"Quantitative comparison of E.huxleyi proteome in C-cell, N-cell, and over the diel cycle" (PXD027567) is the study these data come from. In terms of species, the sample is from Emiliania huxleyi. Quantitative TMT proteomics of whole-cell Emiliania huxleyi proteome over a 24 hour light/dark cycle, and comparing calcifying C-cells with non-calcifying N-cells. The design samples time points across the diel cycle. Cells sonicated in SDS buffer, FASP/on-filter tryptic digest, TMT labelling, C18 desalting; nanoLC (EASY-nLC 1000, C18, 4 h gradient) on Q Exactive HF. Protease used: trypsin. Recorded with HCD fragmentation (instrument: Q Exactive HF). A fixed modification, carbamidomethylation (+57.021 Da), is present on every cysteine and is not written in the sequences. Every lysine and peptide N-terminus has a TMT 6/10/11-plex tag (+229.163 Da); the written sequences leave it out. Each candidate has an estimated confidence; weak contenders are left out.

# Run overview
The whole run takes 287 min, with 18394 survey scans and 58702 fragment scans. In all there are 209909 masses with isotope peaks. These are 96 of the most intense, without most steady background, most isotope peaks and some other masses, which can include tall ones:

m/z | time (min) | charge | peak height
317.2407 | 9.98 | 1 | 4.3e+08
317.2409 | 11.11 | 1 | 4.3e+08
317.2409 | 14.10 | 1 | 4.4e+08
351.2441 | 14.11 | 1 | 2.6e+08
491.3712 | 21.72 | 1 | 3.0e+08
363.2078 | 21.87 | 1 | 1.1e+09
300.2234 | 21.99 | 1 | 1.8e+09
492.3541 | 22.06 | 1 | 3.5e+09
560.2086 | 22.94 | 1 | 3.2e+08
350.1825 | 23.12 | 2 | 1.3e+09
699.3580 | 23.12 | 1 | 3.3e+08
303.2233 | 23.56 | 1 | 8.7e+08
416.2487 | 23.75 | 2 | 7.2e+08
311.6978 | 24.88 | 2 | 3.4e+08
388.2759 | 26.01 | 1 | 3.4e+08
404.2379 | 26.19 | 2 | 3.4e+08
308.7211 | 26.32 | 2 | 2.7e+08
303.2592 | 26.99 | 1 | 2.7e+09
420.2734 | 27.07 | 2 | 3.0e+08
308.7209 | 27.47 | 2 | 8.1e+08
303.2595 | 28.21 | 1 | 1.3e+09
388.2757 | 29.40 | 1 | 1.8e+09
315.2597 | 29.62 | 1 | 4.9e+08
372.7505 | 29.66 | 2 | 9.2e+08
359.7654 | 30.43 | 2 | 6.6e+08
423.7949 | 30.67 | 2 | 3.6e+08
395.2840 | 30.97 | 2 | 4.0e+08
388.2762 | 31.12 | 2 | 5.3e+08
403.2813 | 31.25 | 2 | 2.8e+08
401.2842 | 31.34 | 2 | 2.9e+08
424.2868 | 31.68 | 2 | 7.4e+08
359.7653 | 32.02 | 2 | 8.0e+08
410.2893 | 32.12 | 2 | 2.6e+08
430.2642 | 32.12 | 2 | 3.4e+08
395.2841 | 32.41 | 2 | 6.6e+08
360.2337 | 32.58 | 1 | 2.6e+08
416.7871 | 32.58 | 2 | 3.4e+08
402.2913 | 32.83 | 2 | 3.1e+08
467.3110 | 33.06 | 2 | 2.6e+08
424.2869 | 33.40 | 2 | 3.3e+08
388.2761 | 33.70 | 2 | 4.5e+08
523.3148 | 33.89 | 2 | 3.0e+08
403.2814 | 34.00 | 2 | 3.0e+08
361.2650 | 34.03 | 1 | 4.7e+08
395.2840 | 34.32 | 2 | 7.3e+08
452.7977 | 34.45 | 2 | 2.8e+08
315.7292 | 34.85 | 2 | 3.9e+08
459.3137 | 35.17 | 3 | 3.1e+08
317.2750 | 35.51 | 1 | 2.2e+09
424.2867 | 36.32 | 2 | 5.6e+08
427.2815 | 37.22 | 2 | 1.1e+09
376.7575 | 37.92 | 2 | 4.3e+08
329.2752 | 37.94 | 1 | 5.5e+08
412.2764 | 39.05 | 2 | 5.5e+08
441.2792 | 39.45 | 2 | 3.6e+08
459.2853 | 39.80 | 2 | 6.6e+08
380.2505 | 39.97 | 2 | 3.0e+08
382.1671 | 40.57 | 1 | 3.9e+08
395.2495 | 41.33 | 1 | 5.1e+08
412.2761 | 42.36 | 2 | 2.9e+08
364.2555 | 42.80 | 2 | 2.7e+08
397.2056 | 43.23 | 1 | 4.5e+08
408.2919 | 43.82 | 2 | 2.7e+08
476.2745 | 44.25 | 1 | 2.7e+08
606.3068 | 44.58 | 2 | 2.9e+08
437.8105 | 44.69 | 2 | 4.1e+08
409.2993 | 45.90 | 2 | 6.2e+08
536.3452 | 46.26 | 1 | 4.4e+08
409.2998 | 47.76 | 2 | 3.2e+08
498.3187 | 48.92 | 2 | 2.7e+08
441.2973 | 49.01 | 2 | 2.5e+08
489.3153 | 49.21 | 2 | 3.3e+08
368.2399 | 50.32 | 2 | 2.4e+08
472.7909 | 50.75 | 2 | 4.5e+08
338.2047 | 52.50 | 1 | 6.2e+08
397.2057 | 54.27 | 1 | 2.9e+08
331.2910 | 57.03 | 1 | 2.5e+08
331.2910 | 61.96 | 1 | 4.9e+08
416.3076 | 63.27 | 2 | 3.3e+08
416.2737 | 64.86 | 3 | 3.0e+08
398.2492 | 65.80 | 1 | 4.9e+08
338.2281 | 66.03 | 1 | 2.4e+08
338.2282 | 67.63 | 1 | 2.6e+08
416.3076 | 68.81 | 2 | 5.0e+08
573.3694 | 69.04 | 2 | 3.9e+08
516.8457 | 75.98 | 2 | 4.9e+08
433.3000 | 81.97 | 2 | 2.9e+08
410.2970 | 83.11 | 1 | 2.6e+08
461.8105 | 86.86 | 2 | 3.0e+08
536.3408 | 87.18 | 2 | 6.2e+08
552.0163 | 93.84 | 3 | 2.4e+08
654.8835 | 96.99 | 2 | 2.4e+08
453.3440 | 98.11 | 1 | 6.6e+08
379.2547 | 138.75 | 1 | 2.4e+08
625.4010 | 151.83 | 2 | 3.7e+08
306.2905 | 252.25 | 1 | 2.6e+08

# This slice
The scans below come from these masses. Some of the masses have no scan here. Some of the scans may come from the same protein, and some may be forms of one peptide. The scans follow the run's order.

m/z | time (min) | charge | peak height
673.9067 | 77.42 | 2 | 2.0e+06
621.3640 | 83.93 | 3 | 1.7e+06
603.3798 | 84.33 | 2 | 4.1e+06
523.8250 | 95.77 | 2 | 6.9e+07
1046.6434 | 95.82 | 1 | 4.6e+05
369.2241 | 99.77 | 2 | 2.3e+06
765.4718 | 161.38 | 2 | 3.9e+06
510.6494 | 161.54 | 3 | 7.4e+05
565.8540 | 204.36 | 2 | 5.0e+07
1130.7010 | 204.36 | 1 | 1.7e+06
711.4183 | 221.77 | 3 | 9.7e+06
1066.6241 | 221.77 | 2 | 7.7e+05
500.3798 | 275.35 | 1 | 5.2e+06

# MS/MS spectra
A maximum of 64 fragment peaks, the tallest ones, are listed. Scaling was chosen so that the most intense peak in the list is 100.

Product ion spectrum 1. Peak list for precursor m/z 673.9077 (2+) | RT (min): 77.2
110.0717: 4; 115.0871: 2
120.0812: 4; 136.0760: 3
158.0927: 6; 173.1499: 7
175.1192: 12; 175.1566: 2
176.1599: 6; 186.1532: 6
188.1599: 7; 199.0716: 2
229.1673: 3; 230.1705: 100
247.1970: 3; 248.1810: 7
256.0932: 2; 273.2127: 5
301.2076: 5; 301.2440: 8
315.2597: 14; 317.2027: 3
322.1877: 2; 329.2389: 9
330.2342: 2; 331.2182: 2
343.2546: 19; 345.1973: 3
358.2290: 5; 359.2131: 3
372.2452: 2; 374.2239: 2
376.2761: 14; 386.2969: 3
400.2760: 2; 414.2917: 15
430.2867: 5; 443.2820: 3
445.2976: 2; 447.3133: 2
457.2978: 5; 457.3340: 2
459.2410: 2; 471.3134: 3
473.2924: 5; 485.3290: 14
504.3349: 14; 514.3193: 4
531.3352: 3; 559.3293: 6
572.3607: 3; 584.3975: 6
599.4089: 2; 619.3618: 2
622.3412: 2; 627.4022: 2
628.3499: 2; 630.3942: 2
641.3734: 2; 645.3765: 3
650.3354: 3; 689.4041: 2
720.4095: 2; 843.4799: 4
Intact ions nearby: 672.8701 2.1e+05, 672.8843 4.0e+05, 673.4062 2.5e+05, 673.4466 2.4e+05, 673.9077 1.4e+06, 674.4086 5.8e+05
Ion assignments: 376.2761 = y1 +K; 447.3133 = y2 +A; 504.3349 = y3 +G; 619.3618 = y4 +D; 720.4095 = y5 +T; 329.2389 = b1 +V; 457.2978 = b2 +Q; 514.3193 = b3 +G; 627.4022 = b4 +L; 843.4799 = b6 +TD; 430.2867 = y2-NH3; 301.2440 = a1; 599.4089 = a4; 230.1705 = intact tag
Candidate: VQGLTDGAK (prob. 0.99)
From: Uncharacterized protein (EMIHUDRAFT_250535, R1D100)

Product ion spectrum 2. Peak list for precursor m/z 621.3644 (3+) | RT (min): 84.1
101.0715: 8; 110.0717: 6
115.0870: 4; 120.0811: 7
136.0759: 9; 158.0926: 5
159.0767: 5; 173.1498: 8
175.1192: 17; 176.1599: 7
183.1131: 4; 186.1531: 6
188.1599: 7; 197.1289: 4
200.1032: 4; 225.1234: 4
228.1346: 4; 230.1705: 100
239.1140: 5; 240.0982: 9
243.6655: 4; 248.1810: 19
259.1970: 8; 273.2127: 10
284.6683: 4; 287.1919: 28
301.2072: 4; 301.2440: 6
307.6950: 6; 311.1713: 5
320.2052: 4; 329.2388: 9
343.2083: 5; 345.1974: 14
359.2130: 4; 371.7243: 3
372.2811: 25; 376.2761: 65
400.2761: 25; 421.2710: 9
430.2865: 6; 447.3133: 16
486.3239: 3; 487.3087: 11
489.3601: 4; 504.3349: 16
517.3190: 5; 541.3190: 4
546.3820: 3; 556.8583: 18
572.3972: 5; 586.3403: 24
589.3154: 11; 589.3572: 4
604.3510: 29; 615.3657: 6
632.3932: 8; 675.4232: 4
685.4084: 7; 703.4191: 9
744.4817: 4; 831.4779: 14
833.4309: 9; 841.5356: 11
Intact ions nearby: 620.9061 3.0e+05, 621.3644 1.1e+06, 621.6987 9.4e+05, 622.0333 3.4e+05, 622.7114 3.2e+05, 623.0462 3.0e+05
Ion assignments: 376.2761 = y1 +K; 504.3349 = y2 +Q; 632.3932 = y3 +Q; 329.2388 = b1 +V; 430.2865 = b2 +T; 517.3190 = b3 +S; 604.3510 = b4 +S; 703.4191 = b5 +V; 831.4779 = b6 +Q; 486.3239 = y2-H2O; 487.3087 = y2-NH3; 586.3403 = b4-H2O; 685.4084 = b5-H2O; 301.2440 = a1; 675.4232 = a5; 615.3657 = prec-H2O(3+); 101.0715 = immonium Q; 230.1705 = intact tag
Candidate: VTSSVQLSAQQQK (prob. 0.99)
From: ATP synthase subunit delta, chloroplastic (atpD, Q4G398)

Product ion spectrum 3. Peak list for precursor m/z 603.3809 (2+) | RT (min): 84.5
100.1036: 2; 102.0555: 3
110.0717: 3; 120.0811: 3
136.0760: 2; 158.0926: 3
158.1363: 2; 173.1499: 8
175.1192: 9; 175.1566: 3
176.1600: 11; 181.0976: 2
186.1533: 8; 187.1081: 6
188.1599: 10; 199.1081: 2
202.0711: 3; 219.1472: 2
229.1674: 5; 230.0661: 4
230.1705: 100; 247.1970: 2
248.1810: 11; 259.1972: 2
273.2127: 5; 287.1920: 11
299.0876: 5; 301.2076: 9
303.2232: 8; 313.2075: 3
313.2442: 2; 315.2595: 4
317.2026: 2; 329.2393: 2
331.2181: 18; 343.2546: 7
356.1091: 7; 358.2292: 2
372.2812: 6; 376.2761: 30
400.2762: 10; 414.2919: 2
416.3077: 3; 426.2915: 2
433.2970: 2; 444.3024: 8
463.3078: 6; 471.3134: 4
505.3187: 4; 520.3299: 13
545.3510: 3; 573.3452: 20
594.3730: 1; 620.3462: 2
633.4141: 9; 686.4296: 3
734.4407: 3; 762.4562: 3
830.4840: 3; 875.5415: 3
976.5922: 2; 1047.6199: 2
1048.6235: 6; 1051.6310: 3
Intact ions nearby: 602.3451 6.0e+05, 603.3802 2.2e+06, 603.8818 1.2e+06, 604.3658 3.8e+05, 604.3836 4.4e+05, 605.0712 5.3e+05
Ion assignments: 376.2761 = y1 +K; 463.3078 = y2 +S; 520.3299 = y3 +G; 633.4141 = y4 +I; 762.4562 = y5 +E; 875.5415 = y6 +I; 331.2181 = b1 +T; 444.3024 = b2 +I; 573.3452 = b3 +E; 686.4296 = b4 +I; 830.4840 = b6 +GS; 426.2915 = b2-H2O; 303.2232 = a1; 416.3077 = a2; 545.3510 = a3; 594.3730 = prec-H2O(2+); 102.0555 = immonium E; 230.1705 = intact tag
Candidate: TIEIGSK (prob. 0.99)
From: ATP synthase subunit delta, chloroplastic (atpD, Q4G398)

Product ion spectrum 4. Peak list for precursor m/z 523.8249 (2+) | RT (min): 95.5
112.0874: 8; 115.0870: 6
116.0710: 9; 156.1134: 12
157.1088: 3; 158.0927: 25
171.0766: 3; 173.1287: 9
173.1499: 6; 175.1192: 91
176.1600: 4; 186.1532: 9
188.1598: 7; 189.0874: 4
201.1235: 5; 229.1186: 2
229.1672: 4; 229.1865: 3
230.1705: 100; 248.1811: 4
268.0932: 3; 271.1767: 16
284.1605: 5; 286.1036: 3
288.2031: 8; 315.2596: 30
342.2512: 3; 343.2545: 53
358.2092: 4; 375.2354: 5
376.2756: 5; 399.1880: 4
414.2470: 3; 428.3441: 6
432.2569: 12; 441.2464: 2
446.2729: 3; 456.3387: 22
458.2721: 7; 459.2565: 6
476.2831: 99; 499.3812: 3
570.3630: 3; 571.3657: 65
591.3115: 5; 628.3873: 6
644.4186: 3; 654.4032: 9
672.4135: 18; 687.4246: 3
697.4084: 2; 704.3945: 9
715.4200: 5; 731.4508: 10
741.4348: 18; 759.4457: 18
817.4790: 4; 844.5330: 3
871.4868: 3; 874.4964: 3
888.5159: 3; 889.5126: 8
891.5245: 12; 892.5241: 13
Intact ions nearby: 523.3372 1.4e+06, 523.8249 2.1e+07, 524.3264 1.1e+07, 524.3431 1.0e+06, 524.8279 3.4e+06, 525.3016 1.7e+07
Ion assignments: 175.1192 = y1 +R; 288.2031 = y2 +I; 375.2354 = y3 +S; 476.2831 = y4 +T; 591.3115 = y5 +D; 704.3945 = y6 +I; 343.2545 = b1 +L; 456.3387 = b2 +I; 571.3657 = b3 +D; 672.4135 = b4 +T; 759.4457 = b5 +S; 157.1088 = y1-H2O; 158.0927 = y1-NH3; 271.1767 = y2-NH3; 358.2092 = y3-NH3; 458.2721 = y4-H2O; 459.2565 = y4-NH3; 654.4032 = b4-H2O; 741.4348 = b5-H2O; 315.2596 = a1; 428.3441 = a2; 644.4186 = a4; 731.4508 = a5; 171.0766 = int TS-H2O; 173.1287 = int SI-CO; 189.0874 = int TS; 201.1235 = int SI; 229.1186 = int ID; 112.0874 = immonium R-NH3; 230.1705 = intact tag
Candidate: LIDTSIR (prob. 0.99)
From: ATP synthase subunit delta, chloroplastic (atpD, Q4G398)

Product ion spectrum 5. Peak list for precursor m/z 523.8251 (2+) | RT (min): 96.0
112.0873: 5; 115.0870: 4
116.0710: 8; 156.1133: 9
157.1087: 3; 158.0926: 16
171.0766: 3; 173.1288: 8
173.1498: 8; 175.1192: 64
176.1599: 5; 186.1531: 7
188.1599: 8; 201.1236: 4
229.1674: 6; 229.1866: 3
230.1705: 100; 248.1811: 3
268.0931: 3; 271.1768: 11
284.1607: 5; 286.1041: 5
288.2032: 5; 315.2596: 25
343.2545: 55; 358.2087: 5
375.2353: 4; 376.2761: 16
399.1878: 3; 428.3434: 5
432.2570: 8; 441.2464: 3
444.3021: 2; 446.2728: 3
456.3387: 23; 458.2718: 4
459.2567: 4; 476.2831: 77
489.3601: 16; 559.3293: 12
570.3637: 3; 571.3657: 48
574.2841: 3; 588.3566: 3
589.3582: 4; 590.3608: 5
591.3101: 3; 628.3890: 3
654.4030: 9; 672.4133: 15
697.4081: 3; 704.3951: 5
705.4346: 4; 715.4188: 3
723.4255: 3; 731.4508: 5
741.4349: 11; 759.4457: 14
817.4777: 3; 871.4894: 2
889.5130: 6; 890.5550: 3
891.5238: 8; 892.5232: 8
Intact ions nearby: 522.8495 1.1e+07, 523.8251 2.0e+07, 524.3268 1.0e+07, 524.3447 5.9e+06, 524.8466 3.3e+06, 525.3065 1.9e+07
Same precursor as scan 4. Shared peaks include scan 4's b4, b5, y1, y2, y3, y4, y5 and y6.
Ion assignments: 175.1192 = y1 +R; 288.2032 = y2 +I; 375.2353 = y3 +S; 476.2831 = y4 +T; 591.3101 = y5 +D; 704.3951 = y6 +I; 343.2545 = b1 +L; 456.3387 = b2 +I; 571.3657 = b3 +D; 672.4133 = b4 +T; 759.4457 = b5 +S; 157.1087 = y1-H2O; 158.0926 = y1-NH3; 271.1768 = y2-NH3; 358.2087 = y3-NH3; 458.2718 = y4-H2O; 459.2567 = y4-NH3; 574.2841 = y5-NH3; 654.4030 = b4-H2O; 741.4349 = b5-H2O; 315.2596 = a1; 428.3434 = a2; 731.4508 = a5; 173.1288 = int SI-CO; 201.1236 = int SI; 112.0873 = immonium R-NH3; 230.1705 = intact tag
Candidate: LIDTSIR (prob. 0.99)
From: ATP synthase subunit delta, chloroplastic (atpD, Q4G398)

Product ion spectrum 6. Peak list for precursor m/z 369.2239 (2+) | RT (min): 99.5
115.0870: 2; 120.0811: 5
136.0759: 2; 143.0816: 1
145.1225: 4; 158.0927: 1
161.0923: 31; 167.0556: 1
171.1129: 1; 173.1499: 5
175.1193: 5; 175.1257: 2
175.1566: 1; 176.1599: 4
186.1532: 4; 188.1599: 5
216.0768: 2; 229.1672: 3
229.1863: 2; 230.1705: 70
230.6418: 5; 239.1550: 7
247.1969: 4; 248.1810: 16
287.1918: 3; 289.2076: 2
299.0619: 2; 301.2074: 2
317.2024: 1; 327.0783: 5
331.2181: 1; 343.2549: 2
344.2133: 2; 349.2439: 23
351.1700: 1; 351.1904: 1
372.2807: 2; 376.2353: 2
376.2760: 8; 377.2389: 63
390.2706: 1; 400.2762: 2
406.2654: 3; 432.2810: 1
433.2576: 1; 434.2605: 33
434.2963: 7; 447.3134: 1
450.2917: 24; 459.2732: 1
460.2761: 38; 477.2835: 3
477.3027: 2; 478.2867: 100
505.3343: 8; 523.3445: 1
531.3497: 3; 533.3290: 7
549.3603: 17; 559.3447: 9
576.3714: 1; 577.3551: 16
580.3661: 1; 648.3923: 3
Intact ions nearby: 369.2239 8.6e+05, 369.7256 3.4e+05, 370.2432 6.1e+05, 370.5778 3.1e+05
Ion assignments: none
Candidate: no confident match

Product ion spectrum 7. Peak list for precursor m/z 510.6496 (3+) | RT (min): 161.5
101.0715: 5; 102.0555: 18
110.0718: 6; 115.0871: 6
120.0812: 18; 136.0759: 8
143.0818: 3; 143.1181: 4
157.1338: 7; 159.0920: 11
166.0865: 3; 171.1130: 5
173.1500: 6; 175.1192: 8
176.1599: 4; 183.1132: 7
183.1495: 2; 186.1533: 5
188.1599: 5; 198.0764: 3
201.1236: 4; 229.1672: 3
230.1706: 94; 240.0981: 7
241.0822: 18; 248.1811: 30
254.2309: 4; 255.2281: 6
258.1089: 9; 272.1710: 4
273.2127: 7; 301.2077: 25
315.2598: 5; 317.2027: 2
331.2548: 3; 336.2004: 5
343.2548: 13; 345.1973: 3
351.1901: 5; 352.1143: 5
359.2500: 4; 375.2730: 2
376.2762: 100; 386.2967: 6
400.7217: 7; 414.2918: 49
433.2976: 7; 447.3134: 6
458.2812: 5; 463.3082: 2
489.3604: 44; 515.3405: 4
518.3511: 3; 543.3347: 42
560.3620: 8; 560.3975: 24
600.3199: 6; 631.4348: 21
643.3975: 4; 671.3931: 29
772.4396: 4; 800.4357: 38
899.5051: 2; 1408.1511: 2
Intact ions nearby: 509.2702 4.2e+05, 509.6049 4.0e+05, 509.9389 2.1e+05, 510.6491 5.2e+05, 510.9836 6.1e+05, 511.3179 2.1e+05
Ion assignments: 376.2762 = y1 +K; 489.3604 = y2 +L; 560.3975 = y3 +A; 631.4348 = y4 +A; 301.2077 = b1 +A; 414.2918 = b2 +L; 543.3347 = b3 +E; 671.3931 = b4 +Q; 800.4357 = b5 +E; 899.5051 = b6 +V; 359.2500 = y1-NH3; 273.2127 = a1; 386.2967 = a2; 515.3405 = a3; 643.3975 = a4; 772.4396 = a5; 115.0871 = int AA-CO; 143.0818 = int AA; 143.1181 = int VA-CO; 171.1130 = int VA; 240.0981 = int EQ-H2O; 258.1089 = int EQ; 101.0715 = immonium Q; 102.0555 = immonium E; 230.1706 = intact tag
Candidate: ALEQEVAALK (prob. 0.99)
From: Uncharacterized protein (EMIHUDRAFT_200807, R1EHH4)

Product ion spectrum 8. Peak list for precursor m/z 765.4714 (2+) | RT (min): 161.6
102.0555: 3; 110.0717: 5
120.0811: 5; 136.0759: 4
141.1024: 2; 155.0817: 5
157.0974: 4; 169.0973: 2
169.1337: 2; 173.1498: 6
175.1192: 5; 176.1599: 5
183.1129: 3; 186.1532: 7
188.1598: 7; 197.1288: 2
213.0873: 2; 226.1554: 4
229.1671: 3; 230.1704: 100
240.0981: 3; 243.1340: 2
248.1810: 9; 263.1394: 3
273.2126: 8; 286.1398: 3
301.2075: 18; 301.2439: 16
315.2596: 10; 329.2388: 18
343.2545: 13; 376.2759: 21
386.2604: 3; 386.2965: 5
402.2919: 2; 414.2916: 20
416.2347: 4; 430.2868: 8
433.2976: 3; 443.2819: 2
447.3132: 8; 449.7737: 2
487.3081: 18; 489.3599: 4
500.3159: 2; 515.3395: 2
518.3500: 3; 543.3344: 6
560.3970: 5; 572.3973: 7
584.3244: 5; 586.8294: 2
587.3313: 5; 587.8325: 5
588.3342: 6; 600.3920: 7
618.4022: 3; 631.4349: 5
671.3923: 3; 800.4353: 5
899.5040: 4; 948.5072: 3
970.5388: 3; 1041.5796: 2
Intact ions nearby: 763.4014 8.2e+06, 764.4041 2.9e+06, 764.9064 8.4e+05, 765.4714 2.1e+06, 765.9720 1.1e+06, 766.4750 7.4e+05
Same neutral mass as scan 7, in a different charge state and at about the same time. Recurring here: that scan's b3, b4, b5, b6, y1, y2, y3 and y4.
Ion assignments: 376.2759 = y1 +K; 489.3599 = y2 +L; 560.3970 = y3 +A; 631.4349 = y4 +A; 301.2075 = b1 +A; 414.2916 = b2 +L; 543.3344 = b3 +E; 671.3923 = b4 +Q; 800.4353 = b5 +E; 899.5040 = b6 +V; 970.5388 = b7 +A; 1041.5796 = b8 +A; 273.2126 = a1; 386.2965 = a2; 515.3395 = a3; 102.0555 = immonium E; 230.1704 = intact tag
Candidate: ALEQEVAALK (prob. 0.99)
From: Uncharacterized protein (EMIHUDRAFT_200807, R1EHH4)

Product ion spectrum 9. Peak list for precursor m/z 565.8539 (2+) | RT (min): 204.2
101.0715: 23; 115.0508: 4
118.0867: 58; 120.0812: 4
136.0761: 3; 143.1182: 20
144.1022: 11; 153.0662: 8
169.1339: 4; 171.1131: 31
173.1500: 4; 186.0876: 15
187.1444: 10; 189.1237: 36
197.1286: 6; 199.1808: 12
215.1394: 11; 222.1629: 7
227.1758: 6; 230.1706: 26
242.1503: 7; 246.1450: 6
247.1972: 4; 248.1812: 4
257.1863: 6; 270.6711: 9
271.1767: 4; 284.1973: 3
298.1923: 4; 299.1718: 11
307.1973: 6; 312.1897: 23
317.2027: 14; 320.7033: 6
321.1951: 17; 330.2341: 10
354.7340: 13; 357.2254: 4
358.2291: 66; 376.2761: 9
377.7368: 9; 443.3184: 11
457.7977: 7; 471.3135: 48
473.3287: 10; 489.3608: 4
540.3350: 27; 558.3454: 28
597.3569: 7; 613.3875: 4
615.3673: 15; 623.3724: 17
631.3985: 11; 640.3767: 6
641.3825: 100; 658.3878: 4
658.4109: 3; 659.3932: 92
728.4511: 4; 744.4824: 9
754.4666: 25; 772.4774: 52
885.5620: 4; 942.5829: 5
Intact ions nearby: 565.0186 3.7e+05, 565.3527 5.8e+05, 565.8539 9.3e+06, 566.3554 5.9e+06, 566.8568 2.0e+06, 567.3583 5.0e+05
Ion assignments: 118.0867 = y1 +V; 189.1237 = y2 +A; 246.1450 = y3 +G; 358.2291 = b1 +Q; 471.3135 = b2 +I; 558.3454 = b3 +S; 659.3932 = b4 +T; 772.4774 = b5 +L; 885.5620 = b6 +L; 942.5829 = b7 +G; 171.1131 = y2-H2O; 540.3350 = b3-H2O; 641.3825 = b4-H2O; 754.4666 = b5-H2O; 330.2341 = a1; 443.3184 = a2; 631.3985 = a4; 744.4824 = a5; 187.1444 = int TL-CO; 197.1286 = int TL-H2O; 199.1808 = int LL-CO; 215.1394 = int TL; 227.1758 = int LL; 242.1503 = int LGA; 284.1973 = int LLG; 101.0715 = immonium Q; 230.1706 = intact tag
Candidate: QISTLLGAV (prob. 0.99)
From: ATP synthase subunit delta, chloroplastic (atpD, Q4G398)

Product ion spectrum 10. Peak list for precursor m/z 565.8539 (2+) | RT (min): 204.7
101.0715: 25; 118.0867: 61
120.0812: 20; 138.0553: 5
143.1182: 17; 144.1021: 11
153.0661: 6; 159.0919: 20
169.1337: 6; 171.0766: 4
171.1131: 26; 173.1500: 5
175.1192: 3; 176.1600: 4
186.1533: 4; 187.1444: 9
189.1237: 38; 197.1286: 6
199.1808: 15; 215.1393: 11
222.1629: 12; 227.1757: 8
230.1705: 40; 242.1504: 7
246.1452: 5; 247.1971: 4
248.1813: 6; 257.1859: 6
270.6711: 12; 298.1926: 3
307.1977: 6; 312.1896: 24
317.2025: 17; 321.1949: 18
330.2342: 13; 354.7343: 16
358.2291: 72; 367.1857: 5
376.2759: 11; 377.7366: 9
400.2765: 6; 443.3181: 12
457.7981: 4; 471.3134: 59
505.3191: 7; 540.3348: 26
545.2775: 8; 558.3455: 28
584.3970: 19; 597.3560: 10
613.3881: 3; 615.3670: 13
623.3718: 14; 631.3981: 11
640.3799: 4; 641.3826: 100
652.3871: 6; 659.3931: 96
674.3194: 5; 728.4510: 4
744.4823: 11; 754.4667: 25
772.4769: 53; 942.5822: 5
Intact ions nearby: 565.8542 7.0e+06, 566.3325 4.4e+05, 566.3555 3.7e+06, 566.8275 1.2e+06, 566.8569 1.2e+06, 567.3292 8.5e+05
Same precursor as scan 9. Recurring here: that scan's b2, b3, b4, b5, b7, y1, y2 and y3.
Ion assignments: 118.0867 = y1 +V; 189.1237 = y2 +A; 246.1452 = y3 +G; 358.2291 = b1 +Q; 471.3134 = b2 +I; 558.3455 = b3 +S; 659.3931 = b4 +T; 772.4769 = b5 +L; 942.5822 = b7 +LG; 171.1131 = y2-H2O; 540.3348 = b3-H2O; 641.3826 = b4-H2O; 754.4667 = b5-H2O; 330.2342 = a1; 443.3181 = a2; 631.3981 = a4; 744.4823 = a5; 187.1444 = int TL-CO; 197.1286 = int TL-H2O; 199.1808 = int LL-CO; 215.1393 = int TL; 227.1757 = int LL; 242.1504 = int LGA; 101.0715 = immonium Q; 230.1705 = intact tag
Candidate: QISTLLGAV (prob. 0.99)
From: ATP synthase subunit delta, chloroplastic (atpD, Q4G398)

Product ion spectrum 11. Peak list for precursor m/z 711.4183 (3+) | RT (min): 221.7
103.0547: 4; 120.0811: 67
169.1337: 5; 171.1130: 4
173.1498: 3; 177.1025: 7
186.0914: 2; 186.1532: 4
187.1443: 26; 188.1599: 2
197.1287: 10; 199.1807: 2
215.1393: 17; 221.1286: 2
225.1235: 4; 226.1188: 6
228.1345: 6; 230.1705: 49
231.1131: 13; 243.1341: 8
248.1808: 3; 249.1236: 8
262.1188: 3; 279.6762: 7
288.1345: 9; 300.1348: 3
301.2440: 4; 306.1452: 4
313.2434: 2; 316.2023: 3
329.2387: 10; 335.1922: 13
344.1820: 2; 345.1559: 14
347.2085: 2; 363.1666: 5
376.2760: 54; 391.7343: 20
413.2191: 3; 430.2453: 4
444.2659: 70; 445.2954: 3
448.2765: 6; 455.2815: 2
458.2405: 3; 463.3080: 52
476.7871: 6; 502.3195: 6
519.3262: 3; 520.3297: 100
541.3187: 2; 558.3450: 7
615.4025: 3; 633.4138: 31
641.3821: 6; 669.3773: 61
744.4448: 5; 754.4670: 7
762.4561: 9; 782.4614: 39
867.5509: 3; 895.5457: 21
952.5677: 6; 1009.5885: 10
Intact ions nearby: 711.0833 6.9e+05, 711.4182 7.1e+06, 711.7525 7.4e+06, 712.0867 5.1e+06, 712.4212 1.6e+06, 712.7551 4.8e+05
Relative to scan 3, this peptide measures about 926.49 Da heavier. The peaks in common include that scan's y1, y2, y3, y4 and y5.
Ion assignments: 376.2760 = y1 +K; 463.3080 = y2 +S; 520.3297 = y3 +G; 633.4138 = y4 +I; 762.4561 = y5 +E; 329.2387 = b1 +V; 444.2659 = b2 +D; 541.3187 = b3 +P; 669.3773 = b4 +Q; 782.4614 = b5 +L; 895.5457 = b6 +I; 952.5677 = b7 +G; 1009.5885 = b8 +G; 445.2954 = y2-H2O; 502.3195 = y3-H2O; 615.4025 = y4-H2O; 744.4448 = y5-H2O; 301.2440 = a1; 641.3821 = a4; 754.4670 = a5; 867.5509 = a6; 171.1130 = int IG; 187.1443 = int TI-CO; 197.1287 = int TI-H2O; 215.1393 = int TI; 221.1286 = int FT-CO; 225.1235 = int IE-H2O; 226.1188 = int PQ; 228.1345 = int IGG; 231.1131 = int FT-H2O; 243.1341 = int IE; 249.1236 = int FT; 262.1188 = int GGF; 288.1345 = int GFT-H2O; 306.1452 = int GFT; 344.1820 = int TIE; 363.1666 = int GGFT; 120.0811 = immonium F; 230.1705 = intact tag
Candidate: VDPQLIGGFTIEIGSK (prob. 0.99)
From: ATP synthase subunit delta, chloroplastic (atpD, Q4G398)

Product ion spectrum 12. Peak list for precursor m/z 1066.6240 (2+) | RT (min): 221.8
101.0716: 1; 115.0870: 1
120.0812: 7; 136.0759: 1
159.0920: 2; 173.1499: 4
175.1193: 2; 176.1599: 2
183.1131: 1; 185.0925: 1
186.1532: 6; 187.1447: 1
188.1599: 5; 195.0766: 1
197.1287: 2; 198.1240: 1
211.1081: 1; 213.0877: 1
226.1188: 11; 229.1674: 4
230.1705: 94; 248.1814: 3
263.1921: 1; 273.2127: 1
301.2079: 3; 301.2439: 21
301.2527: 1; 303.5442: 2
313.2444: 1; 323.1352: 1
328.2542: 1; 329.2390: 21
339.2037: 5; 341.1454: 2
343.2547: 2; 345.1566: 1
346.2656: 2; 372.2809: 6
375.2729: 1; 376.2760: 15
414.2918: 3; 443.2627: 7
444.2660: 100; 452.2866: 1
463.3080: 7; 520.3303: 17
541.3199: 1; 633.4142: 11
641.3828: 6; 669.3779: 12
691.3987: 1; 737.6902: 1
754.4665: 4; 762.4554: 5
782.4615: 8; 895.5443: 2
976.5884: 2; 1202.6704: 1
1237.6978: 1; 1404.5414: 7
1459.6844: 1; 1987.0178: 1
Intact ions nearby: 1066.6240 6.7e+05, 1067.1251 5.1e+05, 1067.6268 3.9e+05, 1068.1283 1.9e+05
The same neutral mass as scan 11, at another charge and at about the same time. Recurring here: scan 11's b4, b5, b6, y1, y2, y3, y4 and y5.
Ion assignments: 376.2760 = y1 +K; 463.3080 = y2 +S; 520.3303 = y3 +G; 633.4142 = y4 +I; 762.4554 = y5 +E; 976.5884 = y7 +TI; 1237.6978 = y10 +GGF; 329.2390 = b1 +V; 444.2660 = b2 +D; 541.3199 = b3 +P; 669.3779 = b4 +Q; 782.4615 = b5 +L; 895.5443 = b6 +I; 301.2439 = a1; 641.3828 = a4; 754.4665 = a5; 185.0925 = int DP-CO; 198.1240 = int PQ-CO; 213.0877 = int DP; 226.1188 = int PQ; 339.2037 = int PQL; 341.1454 = int DPQ; 452.2866 = int PQLI; 101.0716 = immonium Q; 120.0812 = immonium F; 230.1705 = intact tag
Candidate: VDPQLIGGFTIEIGSK (prob. 0.99)
From: ATP synthase subunit delta, chloroplastic (atpD, Q4G398)

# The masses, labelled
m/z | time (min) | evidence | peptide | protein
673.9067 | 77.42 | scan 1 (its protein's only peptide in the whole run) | VQGLTDGAK | Uncharacterized protein (R1D100) (rests on one peptide)
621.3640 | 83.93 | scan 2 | VTSSVQLSAQQQK | atpD
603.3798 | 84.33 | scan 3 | TIEIGSK | atpD
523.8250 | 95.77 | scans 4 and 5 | LIDTSIR | atpD
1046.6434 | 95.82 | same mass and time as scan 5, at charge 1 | LIDTSIR | atpD
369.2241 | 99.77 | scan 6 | unlabelled | -
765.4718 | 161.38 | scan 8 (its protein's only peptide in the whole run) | ALEQEVAALK | Uncharacterized protein (R1EHH4) (rests on one peptide)
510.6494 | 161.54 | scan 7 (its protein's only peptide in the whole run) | ALEQEVAALK | Uncharacterized protein (R1EHH4) (rests on one peptide)
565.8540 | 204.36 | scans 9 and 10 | QISTLLGAV | atpD
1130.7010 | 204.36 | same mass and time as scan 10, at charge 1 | QISTLLGAV | atpD
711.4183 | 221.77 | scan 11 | VDPQLIGGFTIEIGSK | atpD
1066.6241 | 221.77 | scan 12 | VDPQLIGGFTIEIGSK | atpD
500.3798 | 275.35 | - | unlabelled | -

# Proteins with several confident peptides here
- Scans 2, 3, 4, 5, 9, 10, 11 and 12: 5 peptides of ATP synthase subunit delta, chloroplastic (atpD, Q4G398). These scans cover residues 112-124, 145-167 and 172-180 of its 180 residues.